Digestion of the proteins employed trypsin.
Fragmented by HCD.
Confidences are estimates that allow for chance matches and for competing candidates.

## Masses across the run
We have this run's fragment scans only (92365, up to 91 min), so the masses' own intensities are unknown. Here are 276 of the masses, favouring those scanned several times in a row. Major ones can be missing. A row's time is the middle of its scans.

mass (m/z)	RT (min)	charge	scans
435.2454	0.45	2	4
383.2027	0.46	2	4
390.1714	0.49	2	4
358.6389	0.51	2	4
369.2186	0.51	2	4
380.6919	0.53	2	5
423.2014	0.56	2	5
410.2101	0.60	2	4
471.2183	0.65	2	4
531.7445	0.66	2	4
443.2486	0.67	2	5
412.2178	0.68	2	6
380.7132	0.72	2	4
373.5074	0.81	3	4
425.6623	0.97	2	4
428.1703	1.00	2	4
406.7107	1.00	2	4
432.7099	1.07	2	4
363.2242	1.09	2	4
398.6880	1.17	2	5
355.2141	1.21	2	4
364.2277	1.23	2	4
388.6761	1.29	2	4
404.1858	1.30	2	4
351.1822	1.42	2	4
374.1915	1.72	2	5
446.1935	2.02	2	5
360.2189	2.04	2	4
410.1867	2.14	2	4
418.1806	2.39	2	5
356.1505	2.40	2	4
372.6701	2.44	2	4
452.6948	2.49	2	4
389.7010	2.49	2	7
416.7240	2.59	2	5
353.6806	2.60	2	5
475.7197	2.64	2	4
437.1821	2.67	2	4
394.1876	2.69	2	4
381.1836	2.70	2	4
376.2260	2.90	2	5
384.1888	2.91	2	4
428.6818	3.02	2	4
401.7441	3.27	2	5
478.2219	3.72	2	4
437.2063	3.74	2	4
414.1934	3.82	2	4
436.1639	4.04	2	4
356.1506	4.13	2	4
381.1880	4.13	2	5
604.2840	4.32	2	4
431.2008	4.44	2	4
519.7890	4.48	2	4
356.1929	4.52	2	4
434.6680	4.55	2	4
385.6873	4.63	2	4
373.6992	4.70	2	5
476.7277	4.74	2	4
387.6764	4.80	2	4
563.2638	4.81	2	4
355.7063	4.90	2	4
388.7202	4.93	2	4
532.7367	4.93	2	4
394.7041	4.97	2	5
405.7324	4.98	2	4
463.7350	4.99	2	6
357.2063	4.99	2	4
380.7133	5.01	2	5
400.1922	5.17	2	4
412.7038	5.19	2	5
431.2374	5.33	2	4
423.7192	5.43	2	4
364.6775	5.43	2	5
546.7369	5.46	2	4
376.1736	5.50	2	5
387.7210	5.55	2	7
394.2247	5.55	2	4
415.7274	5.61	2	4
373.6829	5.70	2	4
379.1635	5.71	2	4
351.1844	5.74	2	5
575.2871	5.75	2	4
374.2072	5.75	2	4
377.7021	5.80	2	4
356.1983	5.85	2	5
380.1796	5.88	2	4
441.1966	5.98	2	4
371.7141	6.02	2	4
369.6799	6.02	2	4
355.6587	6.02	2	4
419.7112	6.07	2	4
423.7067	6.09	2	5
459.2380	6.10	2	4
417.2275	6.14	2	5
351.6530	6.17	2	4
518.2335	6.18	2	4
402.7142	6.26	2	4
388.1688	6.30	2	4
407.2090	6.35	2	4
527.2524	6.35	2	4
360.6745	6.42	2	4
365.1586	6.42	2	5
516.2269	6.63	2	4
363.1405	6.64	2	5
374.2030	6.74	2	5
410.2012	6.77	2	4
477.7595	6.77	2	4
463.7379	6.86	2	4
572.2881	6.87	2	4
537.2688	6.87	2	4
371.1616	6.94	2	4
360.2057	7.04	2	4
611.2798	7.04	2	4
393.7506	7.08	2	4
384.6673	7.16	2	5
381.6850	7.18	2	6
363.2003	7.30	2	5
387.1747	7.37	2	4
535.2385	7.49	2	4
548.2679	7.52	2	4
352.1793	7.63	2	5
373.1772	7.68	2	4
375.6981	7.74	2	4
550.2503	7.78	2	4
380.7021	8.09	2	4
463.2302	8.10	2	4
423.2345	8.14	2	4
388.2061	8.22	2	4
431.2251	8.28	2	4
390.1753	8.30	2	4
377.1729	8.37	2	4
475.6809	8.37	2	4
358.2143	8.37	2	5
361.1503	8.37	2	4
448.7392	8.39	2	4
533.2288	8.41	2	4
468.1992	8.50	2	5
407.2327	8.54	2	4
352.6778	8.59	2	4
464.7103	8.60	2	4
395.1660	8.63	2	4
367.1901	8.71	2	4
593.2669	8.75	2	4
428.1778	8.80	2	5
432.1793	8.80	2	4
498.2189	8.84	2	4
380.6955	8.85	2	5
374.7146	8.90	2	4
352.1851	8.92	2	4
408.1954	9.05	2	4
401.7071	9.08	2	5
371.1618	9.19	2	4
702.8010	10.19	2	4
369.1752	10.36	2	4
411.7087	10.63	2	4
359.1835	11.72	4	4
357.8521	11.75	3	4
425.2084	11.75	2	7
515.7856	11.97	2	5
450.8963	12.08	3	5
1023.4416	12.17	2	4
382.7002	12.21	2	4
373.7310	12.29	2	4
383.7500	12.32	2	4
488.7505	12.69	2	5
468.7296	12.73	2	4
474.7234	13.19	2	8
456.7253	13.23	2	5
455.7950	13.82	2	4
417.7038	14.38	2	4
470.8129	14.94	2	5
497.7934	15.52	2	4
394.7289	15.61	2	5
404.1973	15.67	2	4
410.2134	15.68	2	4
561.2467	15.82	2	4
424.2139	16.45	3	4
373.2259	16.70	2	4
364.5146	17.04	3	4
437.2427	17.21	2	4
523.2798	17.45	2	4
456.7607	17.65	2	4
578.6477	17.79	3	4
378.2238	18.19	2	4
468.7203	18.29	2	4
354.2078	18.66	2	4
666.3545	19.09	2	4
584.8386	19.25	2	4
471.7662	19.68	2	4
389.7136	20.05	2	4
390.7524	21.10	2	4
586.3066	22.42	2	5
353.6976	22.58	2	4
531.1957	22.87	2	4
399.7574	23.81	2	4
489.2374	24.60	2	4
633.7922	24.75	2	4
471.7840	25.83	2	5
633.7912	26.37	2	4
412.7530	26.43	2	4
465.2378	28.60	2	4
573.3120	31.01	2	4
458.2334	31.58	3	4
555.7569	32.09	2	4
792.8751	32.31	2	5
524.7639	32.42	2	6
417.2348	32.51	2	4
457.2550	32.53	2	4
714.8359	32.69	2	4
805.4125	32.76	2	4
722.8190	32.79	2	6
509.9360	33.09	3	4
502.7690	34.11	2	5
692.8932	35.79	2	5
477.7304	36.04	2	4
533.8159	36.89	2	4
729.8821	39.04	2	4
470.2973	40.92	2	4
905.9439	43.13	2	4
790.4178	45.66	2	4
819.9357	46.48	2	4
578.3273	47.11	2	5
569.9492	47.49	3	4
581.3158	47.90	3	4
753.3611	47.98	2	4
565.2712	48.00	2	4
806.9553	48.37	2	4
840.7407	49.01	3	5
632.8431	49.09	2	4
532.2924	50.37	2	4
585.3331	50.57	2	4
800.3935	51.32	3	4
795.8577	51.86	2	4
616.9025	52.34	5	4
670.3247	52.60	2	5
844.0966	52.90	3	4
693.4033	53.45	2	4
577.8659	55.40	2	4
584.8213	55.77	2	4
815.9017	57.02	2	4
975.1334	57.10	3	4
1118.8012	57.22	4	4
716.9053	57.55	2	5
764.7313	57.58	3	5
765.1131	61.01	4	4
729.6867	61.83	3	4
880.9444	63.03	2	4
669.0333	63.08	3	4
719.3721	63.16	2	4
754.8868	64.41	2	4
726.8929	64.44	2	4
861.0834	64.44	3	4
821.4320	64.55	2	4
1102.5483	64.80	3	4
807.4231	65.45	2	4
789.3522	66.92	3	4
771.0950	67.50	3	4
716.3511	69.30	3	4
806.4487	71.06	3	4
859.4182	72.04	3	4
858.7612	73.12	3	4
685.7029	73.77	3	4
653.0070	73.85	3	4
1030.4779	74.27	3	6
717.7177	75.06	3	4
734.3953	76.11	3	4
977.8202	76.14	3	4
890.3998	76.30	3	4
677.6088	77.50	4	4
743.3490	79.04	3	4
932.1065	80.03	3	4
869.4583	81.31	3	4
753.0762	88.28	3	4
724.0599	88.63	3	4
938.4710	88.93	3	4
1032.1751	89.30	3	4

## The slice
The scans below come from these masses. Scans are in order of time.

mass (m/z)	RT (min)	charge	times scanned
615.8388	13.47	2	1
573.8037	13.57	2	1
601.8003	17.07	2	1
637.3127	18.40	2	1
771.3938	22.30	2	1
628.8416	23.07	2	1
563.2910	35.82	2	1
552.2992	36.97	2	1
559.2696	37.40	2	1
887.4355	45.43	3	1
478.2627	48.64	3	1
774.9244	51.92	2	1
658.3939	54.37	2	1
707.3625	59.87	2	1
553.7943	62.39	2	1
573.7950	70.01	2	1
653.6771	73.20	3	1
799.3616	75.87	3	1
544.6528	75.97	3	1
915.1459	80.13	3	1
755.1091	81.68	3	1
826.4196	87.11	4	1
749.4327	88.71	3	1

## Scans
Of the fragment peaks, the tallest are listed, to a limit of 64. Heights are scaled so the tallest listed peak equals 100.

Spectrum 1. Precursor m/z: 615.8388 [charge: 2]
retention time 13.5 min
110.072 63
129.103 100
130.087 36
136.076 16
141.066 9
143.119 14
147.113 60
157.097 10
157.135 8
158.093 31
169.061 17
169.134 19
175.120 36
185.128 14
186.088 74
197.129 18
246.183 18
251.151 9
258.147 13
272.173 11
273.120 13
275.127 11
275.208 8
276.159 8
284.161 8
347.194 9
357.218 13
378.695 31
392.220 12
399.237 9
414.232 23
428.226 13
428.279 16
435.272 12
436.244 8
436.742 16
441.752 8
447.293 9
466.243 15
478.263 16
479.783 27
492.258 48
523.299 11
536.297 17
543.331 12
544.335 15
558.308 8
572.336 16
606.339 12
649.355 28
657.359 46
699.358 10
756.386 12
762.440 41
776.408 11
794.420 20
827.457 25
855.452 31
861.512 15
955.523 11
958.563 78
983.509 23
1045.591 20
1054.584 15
Matches:
1. NASPVISDATKK | 99%
Fragment matches:
129.103 → y1-H2O
130.087 → y1-NH3
147.113 → y1
158.093 → a2
169.061 → b2-NH3
186.088 → b2
273.120 → b3
275.208 → y2
284.161 → internal SPV
447.293 → y4
479.783 → y9^2+
523.299 → y10^2+
649.355 → y6
762.440 → y7
861.512 → y8
958.563 → y9
1045.591 → y10

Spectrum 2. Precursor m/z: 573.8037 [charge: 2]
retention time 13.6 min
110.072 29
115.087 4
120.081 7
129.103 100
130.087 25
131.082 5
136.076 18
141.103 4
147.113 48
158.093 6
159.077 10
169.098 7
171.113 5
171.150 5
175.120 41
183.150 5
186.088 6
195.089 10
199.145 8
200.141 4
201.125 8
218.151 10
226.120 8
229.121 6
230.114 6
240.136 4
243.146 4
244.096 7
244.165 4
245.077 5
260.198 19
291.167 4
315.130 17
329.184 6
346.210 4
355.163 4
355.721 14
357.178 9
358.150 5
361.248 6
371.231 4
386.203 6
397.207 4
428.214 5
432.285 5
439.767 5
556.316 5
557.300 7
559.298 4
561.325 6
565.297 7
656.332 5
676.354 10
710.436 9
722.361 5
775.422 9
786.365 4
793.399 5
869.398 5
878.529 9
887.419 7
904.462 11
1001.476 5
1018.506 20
Matches:
1. KNEVDEATLK | 99%
Fragment matches:
129.103 → y1-H2O
130.087 → y1-NH3
147.113 → y1
226.120 → b2-NH3
243.146 → b2
260.198 → y2
355.163 → b3-NH3
361.248 → y3
432.285 → y4
561.325 → y5
565.297 → prec-NH3^2+
676.354 → y6
775.422 → y7
786.365 → b7
869.398 → b8-H2O
887.419 → b8
904.462 → y8
1001.476 → y9-NH3
1018.506 → y9

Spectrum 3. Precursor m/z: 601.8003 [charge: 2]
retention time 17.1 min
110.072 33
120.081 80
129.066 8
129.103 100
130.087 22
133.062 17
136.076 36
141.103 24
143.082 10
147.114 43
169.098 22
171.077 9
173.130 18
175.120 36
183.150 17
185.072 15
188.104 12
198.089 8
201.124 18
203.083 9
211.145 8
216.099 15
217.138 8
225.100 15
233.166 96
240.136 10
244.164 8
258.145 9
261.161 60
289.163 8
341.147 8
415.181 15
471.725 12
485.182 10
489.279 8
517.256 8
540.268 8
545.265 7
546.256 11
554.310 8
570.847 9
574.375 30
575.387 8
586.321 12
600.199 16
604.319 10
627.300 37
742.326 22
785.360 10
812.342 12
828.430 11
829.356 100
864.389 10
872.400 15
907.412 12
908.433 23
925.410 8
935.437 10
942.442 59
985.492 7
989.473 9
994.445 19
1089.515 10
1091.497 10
Matches:
1. LFISDSNHNR | 99%
Fragment matches:
110.072 → imm H
120.081 → imm F
173.130 → internal IS-CO
175.120 → y1
201.124 → internal IS
233.166 → a2
261.161 → b2
289.163 → y2
415.181 → y7^2+
471.725 → y8^2+
540.268 → y4
545.265 → y9^2+
627.300 → y5
742.326 → y6
829.356 → y7
925.410 → y8-NH3
942.442 → y8
1089.515 → y9

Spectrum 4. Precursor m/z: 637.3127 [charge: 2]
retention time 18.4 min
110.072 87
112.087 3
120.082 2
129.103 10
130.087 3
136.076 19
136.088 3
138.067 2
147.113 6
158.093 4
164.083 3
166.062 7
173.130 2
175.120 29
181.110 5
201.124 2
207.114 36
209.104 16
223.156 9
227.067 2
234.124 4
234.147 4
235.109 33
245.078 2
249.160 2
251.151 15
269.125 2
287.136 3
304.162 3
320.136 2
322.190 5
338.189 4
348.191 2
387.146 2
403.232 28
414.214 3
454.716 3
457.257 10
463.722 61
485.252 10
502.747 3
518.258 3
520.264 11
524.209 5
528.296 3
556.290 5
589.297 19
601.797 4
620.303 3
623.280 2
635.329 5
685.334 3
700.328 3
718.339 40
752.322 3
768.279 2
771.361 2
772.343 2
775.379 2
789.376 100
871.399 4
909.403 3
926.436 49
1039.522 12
Matches:
1. AYLHAEADVER | 99%
Fragment matches:
110.072 → imm H
112.087 → imm R-NH3
136.076 → imm Y
158.093 → y1-NH3
175.120 → y1
181.110 → internal HA-CO
207.114 → a2
209.104 → internal HA
223.156 → internal LH-CO
235.109 → b2
251.151 → internal LH
287.136 → y2-NH3
304.162 → y2
322.190 → internal LHA
348.191 → b3
403.232 → y3
414.214 → internal YLH
454.716 → y8-H2O^2+
457.257 → a4
463.722 → y8^2+
485.252 → b4
518.258 → y4
520.264 → y9^2+
528.296 → a5
556.290 → b5
589.297 → y5
601.797 → y10^2+
685.334 → b6
700.328 → y6-H2O
718.339 → y6
771.361 → y7-H2O
772.343 → y7-NH3
789.376 → y7
871.399 → b8
909.403 → y8-NH3
926.436 → y8
1039.522 → y9

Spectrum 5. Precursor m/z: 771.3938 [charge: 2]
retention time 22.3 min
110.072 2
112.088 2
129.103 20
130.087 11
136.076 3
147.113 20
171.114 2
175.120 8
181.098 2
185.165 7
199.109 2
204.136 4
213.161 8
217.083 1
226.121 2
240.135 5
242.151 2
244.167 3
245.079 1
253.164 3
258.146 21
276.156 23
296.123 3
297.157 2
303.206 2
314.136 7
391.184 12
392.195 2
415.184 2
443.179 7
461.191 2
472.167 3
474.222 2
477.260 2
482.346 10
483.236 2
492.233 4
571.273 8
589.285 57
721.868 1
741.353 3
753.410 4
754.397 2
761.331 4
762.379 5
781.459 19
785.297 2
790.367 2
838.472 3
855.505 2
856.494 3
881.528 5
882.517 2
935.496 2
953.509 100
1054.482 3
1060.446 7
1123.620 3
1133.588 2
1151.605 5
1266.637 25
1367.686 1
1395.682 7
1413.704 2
Matches:
1. VLLRPSDGDPTDEK | 99%
Fragment matches:
112.088 → imm R-NH3
129.103 → y1-H2O
130.087 → y1-NH3
147.113 → y1
171.114 → internal PT-CO
181.098 → internal PT-H2O
185.165 → a2
199.109 → internal PT
213.161 → b2
217.083 → internal TD
245.079 → internal DE
258.146 → y2-H2O
276.156 → y2
296.123 → internal DPT-H2O
314.136 → internal DPT
391.184 → y3
443.179 → internal PTDE
472.167 → internal PSDGD
474.222 → y4-H2O
477.260 → b9^2+
482.346 → b4
492.233 → y4
571.273 → y5-H2O
589.285 → y5
721.868 → y13^2+
761.331 → y7
781.459 → b7
935.496 → b9-H2O
953.509 → b9
1060.446 → y10
1123.620 → a11
1151.605 → b11
1266.637 → b12
1367.686 → a13
1395.682 → b13

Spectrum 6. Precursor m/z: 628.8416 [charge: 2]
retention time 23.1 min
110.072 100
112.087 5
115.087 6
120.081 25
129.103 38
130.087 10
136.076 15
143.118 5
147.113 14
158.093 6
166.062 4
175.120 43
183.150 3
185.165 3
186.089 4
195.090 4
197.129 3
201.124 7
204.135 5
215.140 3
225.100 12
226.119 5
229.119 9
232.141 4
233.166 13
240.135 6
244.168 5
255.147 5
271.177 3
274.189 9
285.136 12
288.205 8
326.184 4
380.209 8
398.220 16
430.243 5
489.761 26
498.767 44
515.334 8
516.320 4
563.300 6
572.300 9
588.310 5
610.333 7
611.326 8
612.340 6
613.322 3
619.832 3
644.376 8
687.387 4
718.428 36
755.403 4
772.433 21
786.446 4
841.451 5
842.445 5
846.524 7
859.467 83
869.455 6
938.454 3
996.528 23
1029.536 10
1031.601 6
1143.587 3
Matches:
1. LFHSQENIIR | 99%
Fragment matches:
110.072 → imm H
112.087 → imm R-NH3
120.081 → imm F
158.093 → y1-NH3
175.120 → y1
225.100 → internal HS
233.166 → a2
271.177 → y2-NH3
285.136 → internal FH
288.205 → y2
380.209 → b3-H2O
398.220 → b3
489.761 → y8-H2O^2+
498.767 → y8^2+
515.334 → y4
563.300 → y9-H2O^2+
572.300 → y9^2+
644.376 → y5
755.403 → y6-NH3
772.433 → y6
841.451 → y7-H2O
842.445 → y7-NH3
859.467 → y7
996.528 → y8
1143.587 → y9

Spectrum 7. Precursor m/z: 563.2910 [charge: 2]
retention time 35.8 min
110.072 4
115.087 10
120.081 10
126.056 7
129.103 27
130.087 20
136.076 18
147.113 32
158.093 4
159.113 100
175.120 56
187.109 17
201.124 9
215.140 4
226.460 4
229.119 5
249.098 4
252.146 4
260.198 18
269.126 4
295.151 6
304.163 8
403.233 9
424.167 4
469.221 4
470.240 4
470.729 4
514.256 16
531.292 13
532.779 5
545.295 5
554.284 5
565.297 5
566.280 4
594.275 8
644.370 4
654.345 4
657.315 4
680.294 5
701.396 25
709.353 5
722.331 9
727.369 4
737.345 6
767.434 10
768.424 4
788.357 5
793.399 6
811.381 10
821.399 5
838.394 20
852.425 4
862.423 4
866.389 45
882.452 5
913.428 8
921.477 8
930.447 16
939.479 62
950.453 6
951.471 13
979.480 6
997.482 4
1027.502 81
Matches:
1. SVGDLTAAELK + a sodium ion in place of a proton (+21.982 Da) (site open) | 90%
Fragment matches:
129.103 → y1-H2O
130.087 → y1-NH3
147.113 → y1
159.113 → a2
187.109 → b2
260.198 → y2
470.240 → y9^2+
554.284 → prec-H2O^2+
654.345 → y6
767.434 → y7
838.394 → a9
866.389 → b9
882.452 → y8
921.477 → y9-H2O
939.479 → y9
979.480 → b10

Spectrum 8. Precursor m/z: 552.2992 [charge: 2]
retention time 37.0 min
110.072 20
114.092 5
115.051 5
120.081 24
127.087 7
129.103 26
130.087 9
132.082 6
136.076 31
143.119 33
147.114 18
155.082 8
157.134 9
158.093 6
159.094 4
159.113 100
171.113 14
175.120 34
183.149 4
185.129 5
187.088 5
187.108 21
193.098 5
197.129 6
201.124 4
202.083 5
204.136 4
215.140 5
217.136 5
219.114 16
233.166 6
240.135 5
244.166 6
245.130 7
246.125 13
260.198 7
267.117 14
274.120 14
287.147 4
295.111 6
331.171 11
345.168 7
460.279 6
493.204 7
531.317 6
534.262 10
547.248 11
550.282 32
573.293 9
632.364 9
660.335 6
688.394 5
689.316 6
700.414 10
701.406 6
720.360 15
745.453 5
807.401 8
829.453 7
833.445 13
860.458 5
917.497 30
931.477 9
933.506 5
Compared with scan 7, the neutral mass is about 21.98 Da lighter. The peaks in common include scan 7's b2, y1 and y2. Moved by the same mass: that scan's y6 to 632.364, y7 to 745.453, y9 to 917.497.
Matches:
1. SVGDLTAAELK | 99%
Fragment matches:
129.103 → y1-H2O
130.087 → y1-NH3
147.114 → y1
159.113 → a2
187.108 → b2
260.198 → y2
460.279 → y4
531.317 → y5
573.293 → b6
632.364 → y6
745.453 → y7
917.497 → y9

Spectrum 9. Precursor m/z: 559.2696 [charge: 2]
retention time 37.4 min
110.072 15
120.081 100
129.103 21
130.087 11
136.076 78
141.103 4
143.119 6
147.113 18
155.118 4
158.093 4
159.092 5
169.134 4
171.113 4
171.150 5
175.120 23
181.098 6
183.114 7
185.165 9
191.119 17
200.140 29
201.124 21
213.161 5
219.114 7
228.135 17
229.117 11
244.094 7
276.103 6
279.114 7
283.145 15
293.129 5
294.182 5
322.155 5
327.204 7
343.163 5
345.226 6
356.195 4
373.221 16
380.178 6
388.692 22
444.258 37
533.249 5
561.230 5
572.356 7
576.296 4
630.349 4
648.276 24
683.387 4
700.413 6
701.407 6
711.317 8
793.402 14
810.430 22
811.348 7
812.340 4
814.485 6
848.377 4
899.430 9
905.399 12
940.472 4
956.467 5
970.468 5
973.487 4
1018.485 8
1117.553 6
Matches:
1. FAGSQDAFFK | 90%
Fragment matches:
120.081 → imm F
129.103 → y1-H2O
130.087 → y1-NH3
147.113 → y1
191.119 → a2
219.114 → b2
294.182 → y2
899.430 → y8
970.468 → y9

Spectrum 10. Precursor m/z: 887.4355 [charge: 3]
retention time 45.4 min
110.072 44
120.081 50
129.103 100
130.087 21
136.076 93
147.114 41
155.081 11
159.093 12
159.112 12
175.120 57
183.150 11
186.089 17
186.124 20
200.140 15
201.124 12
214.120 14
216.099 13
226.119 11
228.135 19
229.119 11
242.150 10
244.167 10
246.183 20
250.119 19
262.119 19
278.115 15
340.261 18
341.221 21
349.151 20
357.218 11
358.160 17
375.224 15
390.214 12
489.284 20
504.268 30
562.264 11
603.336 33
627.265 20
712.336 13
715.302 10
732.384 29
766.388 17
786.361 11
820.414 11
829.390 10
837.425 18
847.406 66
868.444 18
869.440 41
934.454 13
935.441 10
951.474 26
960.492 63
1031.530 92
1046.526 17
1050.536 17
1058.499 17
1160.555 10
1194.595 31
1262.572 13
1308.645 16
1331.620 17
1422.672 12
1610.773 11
Matches:
1. FNKVNYANVSTNNYALDEVEEVK | 99%
Fragment matches:
120.081 → imm F
129.103 → y1-H2O
130.087 → y1-NH3
136.076 → imm Y
147.114 → y1
186.089 → internal AN
186.124 → internal VN-CO
201.124 → internal LD-CO
214.120 → internal VN
216.099 → internal TN
229.119 → internal LD
246.183 → y2
250.119 → internal NY-CO
262.119 → b2
278.115 → internal NY
349.151 → internal NYA
357.218 → y3-H2O
358.160 → internal LDE
375.224 → y3
390.214 → b3
489.284 → b4
504.268 → y4
603.336 → b5
732.384 → y6
766.388 → b6
820.414 → b7-NH3
829.390 → y7-H2O
837.425 → b7
847.406 → y7
934.454 → b8-NH3
951.474 → b8
960.492 → y8
1031.530 → y9
1050.536 → b9
1194.595 → y10
1308.645 → y11
1422.672 → y12
1610.773 → y14

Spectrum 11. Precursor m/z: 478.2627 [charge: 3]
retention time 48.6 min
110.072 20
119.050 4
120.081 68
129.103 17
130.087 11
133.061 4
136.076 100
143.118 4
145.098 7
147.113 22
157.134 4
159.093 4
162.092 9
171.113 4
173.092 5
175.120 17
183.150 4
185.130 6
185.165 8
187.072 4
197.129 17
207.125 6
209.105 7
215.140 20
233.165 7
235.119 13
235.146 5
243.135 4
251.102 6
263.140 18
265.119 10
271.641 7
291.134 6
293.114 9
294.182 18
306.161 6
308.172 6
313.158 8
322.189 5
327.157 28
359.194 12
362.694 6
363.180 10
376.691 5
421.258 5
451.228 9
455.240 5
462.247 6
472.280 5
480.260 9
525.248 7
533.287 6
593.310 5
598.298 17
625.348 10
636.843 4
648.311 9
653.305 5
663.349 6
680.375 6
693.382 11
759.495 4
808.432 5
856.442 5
Matches:
1. VFAHVAPIFFER | 90%
Fragment matches:
110.072 → imm H
120.081 → imm F
175.120 → y1
291.134 → y4-NH3^2+
308.172 → internal AHV
451.228 → y3
455.240 → b4
598.298 → y4
625.348 → b6
693.382 → y5-H2O
808.432 → y6

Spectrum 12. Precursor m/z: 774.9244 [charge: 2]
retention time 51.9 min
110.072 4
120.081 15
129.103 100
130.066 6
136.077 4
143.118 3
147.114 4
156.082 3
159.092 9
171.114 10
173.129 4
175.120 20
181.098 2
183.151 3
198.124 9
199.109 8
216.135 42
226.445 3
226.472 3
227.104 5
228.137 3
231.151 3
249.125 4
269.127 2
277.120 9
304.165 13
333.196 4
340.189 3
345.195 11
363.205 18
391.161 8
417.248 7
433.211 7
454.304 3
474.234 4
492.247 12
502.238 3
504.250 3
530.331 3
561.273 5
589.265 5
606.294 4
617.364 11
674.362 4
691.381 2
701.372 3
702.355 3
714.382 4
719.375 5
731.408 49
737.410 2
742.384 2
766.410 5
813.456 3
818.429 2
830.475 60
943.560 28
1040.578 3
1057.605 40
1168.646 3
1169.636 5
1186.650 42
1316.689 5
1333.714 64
Matches:
1. SKFENLVNSLIER | 99%
Fragment matches:
120.081 → imm F
175.120 → y1
198.124 → b2-H2O
199.109 → b2-NH3
216.135 → b2
228.137 → internal NL
249.125 → internal FE-CO
277.120 → internal FE
304.165 → y2
345.195 → b3-H2O
363.205 → b3
391.161 → internal FEN
417.248 → y3
474.234 → b4-H2O
492.247 → b4
504.250 → internal FENL
530.331 → y4
589.265 → b5-NH3
606.294 → b5
617.364 → y5
691.381 → a6
702.355 → b6-NH3
714.382 → y6-NH3
719.375 → b6
731.408 → y6
766.410 → prec-NH3^2+
813.456 → y7-NH3
830.475 → y7
943.560 → y8
1040.578 → y9-NH3
1057.605 → y9
1168.646 → y10-H2O
1186.650 → y10
1316.689 → y11-NH3
1333.714 → y11

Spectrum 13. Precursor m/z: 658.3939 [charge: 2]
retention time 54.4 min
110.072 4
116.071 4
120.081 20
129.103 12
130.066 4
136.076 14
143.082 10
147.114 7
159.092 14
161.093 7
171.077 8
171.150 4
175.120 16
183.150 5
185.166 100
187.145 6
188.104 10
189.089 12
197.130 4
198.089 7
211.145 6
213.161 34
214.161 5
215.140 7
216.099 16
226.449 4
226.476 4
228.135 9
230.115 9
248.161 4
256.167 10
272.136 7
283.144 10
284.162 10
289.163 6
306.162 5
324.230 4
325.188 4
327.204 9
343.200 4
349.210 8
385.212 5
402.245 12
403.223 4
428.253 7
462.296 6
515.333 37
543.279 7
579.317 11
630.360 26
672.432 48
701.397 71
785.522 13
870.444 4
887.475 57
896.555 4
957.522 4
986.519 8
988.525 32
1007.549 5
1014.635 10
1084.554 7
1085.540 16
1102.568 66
Matches:
1. STLTQIPLLTTK | 99%
Fragment matches:
129.103 → y1-H2O
147.114 → y1
161.093 → a2
171.077 → b2-H2O
189.089 → b2
248.161 → y2
284.162 → b3-H2O
349.210 → y3
385.212 → b4-H2O
403.223 → b4
462.296 → y4
672.432 → y6
785.522 → y7
896.555 → y8-NH3
1014.635 → y9
Probable co-eluting peptide: VINTWADIINR [z=2] - y1 175.120, b2 213.161, y2 289.163, b3 327.204, b4 428.253, y4 515.333, y5 630.360, y6 701.397, y7 887.475, y8 988.525, y9 1102.568

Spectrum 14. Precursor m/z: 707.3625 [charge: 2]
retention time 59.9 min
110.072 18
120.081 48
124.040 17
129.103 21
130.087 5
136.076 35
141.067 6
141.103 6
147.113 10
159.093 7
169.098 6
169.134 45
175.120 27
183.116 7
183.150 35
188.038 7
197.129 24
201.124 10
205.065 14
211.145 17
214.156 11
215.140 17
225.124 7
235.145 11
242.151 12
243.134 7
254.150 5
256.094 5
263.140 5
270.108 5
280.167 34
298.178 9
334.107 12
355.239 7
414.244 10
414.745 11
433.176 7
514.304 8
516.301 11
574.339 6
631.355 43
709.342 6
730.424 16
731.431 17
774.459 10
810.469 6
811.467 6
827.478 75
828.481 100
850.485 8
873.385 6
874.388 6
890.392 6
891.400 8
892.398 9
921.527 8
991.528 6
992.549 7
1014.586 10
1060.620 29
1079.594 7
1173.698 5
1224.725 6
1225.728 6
Matches:
1. INTNLEYFFPR | 45%
2. ITNNLEYFFPR | 15%
Fragment matches, assuming the first:
120.081 → imm F
136.076 → imm Y
175.120 → y1

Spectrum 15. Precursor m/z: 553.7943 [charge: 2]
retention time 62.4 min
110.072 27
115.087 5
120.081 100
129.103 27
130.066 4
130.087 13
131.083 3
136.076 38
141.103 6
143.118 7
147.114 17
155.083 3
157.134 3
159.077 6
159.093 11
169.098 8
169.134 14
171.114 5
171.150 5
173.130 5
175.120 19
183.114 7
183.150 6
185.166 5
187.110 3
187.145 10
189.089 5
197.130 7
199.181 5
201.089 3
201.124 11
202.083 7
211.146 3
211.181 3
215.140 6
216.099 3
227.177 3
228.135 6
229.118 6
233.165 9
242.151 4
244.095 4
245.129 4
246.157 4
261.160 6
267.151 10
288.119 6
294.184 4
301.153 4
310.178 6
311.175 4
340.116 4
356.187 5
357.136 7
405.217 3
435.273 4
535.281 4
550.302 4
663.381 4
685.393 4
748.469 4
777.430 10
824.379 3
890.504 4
Matches:
1. DTLNLDFIR | 99%
Fragment matches:
120.081 → imm F
175.120 → y1
189.089 → a2
435.273 → y3
550.302 → y4
663.381 → y5
777.430 → y6
890.504 → y7

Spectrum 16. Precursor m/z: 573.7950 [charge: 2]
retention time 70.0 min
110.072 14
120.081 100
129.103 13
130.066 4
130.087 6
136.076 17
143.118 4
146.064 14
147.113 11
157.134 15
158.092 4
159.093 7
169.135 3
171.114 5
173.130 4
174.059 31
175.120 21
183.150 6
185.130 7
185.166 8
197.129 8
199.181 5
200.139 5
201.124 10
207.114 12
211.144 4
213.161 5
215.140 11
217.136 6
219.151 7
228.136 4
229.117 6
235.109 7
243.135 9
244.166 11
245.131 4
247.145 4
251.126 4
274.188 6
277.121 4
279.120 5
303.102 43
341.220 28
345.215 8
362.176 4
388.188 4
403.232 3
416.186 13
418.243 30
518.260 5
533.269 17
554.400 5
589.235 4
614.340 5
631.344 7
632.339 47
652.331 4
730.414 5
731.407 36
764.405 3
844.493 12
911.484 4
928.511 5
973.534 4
Matches:
1. (+42.01)-MELVVDSGVR | 99%
Fragment matches:
146.064 → a1
158.092 → y1-NH3
174.059 → b1
175.120 → y1
274.188 → y2
303.102 → b2
388.188 → a3
416.186 → b3
418.243 → y4
533.269 → y5
632.339 → y6
731.407 → y7
844.493 → y8
973.534 → y9
Probable co-eluting peptide: AIFVDLEPTVIDEVR [z=3] - b2 185.130, y3 403.232, y4 518.260, y5 631.344, y6 730.414, y8 928.511

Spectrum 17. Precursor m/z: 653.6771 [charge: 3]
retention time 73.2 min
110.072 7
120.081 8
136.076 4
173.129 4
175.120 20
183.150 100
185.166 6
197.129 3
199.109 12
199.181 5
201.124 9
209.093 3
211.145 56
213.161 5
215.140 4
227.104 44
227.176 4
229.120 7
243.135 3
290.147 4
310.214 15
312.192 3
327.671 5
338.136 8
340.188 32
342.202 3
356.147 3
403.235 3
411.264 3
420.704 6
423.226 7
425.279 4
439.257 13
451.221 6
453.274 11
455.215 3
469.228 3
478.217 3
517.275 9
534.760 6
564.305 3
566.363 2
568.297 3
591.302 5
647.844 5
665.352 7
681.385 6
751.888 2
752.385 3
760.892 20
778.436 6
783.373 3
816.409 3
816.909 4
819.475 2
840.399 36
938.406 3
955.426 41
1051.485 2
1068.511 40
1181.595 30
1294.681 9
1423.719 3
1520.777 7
Matches:
1. PIVEPEILLDGEHNIDR | 99%
Fragment matches:
110.072 → imm H
175.120 → y1
183.150 → a2
185.166 → internal IV-CO
199.109 → internal EP-CO
199.181 → internal IL-CO
201.124 → internal VE-CO
209.093 → internal EP-H2O
211.145 → b2
213.161 → internal IV
215.140 → internal EI-CO
227.104 → internal EP
227.176 → internal IL
229.120 → internal VE
243.135 → internal EI
290.147 → y2
310.214 → b3
327.671 → y5^2+
338.136 → internal EPE-H2O
340.188 → internal PEI
342.202 → internal IVE
356.147 → internal EPE
403.235 → y3
411.264 → a4
420.704 → y7^2+
439.257 → b4
453.274 → internal PEIL
455.215 → internal VEPE
469.228 → internal EPEI
478.217 → y8^2+
517.275 → y4
534.760 → y9^2+
591.302 → y10^2+
647.844 → y11^2+
665.352 → b6
681.385 → internal PEILLD
751.888 → y13-H2O^2+
752.385 → y13-NH3^2+
760.892 → y13^2+
778.436 → b7
783.373 → y6
816.409 → y14-H2O^2+
816.909 → y14-H2O^2+ 13C
840.399 → y7
938.406 → y8-NH3
955.426 → y8
1051.485 → y9-NH3
1068.511 → y9
1181.595 → y10
1294.681 → y11
1423.719 → y12
1520.777 → y13

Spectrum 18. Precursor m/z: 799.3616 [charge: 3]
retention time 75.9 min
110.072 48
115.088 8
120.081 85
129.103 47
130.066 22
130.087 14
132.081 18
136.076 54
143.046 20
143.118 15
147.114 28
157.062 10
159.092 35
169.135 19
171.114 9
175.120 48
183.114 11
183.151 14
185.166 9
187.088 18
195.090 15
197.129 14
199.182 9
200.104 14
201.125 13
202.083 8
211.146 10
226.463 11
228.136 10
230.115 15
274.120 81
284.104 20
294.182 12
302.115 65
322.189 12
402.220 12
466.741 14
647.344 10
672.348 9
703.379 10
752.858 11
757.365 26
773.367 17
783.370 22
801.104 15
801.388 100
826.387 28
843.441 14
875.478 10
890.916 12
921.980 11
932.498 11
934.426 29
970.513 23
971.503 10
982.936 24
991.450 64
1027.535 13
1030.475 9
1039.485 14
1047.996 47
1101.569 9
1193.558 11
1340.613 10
Matches:
1. DWLNSEFFFYDENRNPFR | 99%
Fragment matches:
120.081 → imm F
136.076 → imm Y
159.092 → imm W
175.120 → y1
202.083 → internal NS
228.136 → internal LN
274.120 → a2
284.104 → b2-H2O
302.115 → b2
322.189 → y2
402.220 → y6^2+
466.741 → y7^2+
752.858 → y11^2+
826.387 → y12^2+
890.916 → y13^2+
934.426 → y14^2+
982.936 → y15-NH3^2+
991.450 → y15^2+
1030.475 → y8-NH3
1039.485 → y16-NH3^2+
1047.996 → y16^2+
1193.558 → y9-NH3
1340.613 → y10-NH3

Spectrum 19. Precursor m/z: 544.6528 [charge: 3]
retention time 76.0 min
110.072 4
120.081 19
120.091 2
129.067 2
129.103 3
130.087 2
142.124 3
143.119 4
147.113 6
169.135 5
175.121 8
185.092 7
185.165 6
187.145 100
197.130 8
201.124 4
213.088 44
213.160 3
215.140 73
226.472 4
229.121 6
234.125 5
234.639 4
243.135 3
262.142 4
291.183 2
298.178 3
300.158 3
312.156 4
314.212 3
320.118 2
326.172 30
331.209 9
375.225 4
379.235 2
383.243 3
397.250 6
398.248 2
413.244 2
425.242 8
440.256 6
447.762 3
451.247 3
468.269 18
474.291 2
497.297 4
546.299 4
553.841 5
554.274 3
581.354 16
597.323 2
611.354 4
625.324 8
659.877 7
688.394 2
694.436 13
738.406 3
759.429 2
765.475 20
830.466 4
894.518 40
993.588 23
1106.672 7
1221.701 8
Matches:
1. TIVPEVVEAIIHGVR | 99%
Fragment matches:
110.072 → imm H
175.121 → y1
185.165 → internal IV-CO
187.145 → a2
197.130 → b2-H2O
201.124 → internal EV-CO
213.160 → internal IV
215.140 → b2
229.121 → internal EV
234.639 → y4^2+
291.183 → y5^2+
300.158 → internal VEA
314.212 → b3
326.172 → internal VPE
331.209 → y3
383.243 → y7^2+
413.244 → internal VEAI
425.242 → internal VPEV
440.256 → y12^3+
447.762 → y8^2+
451.247 → y4-NH3
468.269 → y4
497.297 → y9^2+
581.354 → y5
611.354 → y11^2+
625.324 → internal PEVVEA
659.877 → y12^2+
694.436 → y6
765.475 → y7
894.518 → y8
993.588 → y9
1221.701 → y11

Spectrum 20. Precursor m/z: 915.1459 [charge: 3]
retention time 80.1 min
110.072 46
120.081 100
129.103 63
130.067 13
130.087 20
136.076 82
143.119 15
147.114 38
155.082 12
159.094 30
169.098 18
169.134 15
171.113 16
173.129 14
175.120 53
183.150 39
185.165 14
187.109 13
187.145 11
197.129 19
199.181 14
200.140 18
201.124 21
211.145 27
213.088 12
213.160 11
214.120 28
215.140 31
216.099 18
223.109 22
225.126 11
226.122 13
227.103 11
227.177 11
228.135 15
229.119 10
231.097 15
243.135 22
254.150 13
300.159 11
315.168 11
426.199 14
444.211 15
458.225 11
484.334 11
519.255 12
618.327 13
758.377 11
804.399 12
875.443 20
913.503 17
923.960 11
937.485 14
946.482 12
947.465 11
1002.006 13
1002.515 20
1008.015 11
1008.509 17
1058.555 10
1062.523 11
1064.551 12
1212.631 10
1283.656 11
Matches: unassigned

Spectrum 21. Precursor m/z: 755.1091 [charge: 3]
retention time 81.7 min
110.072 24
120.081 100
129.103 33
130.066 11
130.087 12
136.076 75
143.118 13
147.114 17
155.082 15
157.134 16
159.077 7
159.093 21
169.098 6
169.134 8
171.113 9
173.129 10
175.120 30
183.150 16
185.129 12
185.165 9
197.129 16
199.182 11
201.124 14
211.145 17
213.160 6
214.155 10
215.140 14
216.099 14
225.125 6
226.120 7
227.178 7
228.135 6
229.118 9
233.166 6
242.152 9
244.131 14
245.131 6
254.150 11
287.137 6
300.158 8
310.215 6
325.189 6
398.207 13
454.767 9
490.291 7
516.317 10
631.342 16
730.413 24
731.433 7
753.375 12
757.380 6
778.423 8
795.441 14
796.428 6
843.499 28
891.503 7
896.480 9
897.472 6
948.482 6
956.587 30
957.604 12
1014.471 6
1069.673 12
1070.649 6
Matches:
1. QIVNSGPVIASQLLLVDEVIR | 90%
Fragment matches:
175.120 → y1
214.155 → a2
225.125 → b2-NH3
242.152 → b2
254.150 → internal GPV
287.137 → internal ASQ
310.215 → internal PVI
516.317 → y4
631.342 → y5
730.413 → y6
795.441 → b8
843.499 → y7
891.503 → b9-NH3
956.587 → y8
1069.673 → y9

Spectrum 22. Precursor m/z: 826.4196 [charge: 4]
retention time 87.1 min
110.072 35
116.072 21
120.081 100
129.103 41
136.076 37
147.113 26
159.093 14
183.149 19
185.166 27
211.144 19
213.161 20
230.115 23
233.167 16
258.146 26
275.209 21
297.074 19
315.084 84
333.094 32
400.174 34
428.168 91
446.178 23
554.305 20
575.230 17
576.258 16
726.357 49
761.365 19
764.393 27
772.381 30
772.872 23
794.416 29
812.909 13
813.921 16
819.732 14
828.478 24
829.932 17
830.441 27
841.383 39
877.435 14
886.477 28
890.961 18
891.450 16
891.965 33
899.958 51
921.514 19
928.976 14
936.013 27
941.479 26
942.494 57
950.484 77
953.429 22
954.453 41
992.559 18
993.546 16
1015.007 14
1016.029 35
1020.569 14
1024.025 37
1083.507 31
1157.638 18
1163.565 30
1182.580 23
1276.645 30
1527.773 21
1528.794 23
Matches:
1. TQDEEVGDGTTSVIVLAGEMLHVAEAFIDKK | 90%
Fragment matches:
110.072 → imm H
120.081 → imm F
129.103 → y1-H2O
147.113 → y1
230.115 → b2
275.209 → y2
794.416 → y14^2+
829.932 → y15^2+
886.477 → y16^2+
921.514 → y8
936.013 → y17^2+
992.559 → y18^2+
1020.569 → y9
1157.638 → y10
1182.580 → b23-H2O^2+

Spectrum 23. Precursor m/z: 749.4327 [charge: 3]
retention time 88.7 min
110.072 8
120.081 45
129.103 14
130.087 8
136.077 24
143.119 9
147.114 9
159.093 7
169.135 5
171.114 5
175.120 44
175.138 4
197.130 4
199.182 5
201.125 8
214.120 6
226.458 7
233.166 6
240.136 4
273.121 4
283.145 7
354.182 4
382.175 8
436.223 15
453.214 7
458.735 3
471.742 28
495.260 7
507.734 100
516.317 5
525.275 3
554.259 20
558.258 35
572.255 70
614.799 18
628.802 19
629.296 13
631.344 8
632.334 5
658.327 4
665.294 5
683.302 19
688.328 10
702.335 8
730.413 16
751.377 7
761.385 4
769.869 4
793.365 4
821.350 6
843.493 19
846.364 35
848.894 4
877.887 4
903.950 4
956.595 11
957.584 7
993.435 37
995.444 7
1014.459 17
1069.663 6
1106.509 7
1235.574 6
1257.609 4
Relative to scan 21, this peptide measures about 17.03 Da lighter. Recurring here: that scan's y1, y4, y5, y6, y7 and y9.
Matches:
1. (-17.03)-QIVNSGPVIASQLLLVDEVIR | 90%
Fragment matches:
175.120 → y1
197.130 → a2
516.317 → y4
525.275 → b5
631.344 → y5
730.413 → y6
761.385 → b8-NH3
843.493 → y7
1069.663 → y9

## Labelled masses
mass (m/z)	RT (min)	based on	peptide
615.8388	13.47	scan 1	NASPVISDATKK
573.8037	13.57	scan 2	KNEVDEATLK
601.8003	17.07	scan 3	LFISDSNHNR
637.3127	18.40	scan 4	AYLHAEADVER
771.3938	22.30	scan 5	VLLRPSDGDPTDEK
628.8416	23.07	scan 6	LFHSQENIIR
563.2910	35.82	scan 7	SVGDLTAAELK with a sodium ion in place of a proton (+21.982 Da) (unlocalised)
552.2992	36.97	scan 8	SVGDLTAAELK
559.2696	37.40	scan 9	FAGSQDAFFK
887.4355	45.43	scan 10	FNKVNYANVSTNNYALDEVEEVK
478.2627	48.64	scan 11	VFAHVAPIFFER
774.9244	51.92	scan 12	SKFENLVNSLIER
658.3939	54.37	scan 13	STLTQIPLLTTK
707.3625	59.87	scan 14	INTNLEYFFPR (only a guess)
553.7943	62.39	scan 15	DTLNLDFIR
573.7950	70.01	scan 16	(+42.01)-MELVVDSGVR
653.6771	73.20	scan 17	PIVEPEILLDGEHNIDR
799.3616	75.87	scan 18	DWLNSEFFFYDENRNPFR
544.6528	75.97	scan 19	TIVPEVVEAIIHGVR
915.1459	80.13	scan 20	not assigned
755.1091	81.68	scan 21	QIVNSGPVIASQLLLVDEVIR
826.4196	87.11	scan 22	TQDEEVGDGTTSVIVLAGEMLHVAEAFIDKK
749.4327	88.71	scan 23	(-17.03)-QIVNSGPVIASQLLLVDEVIR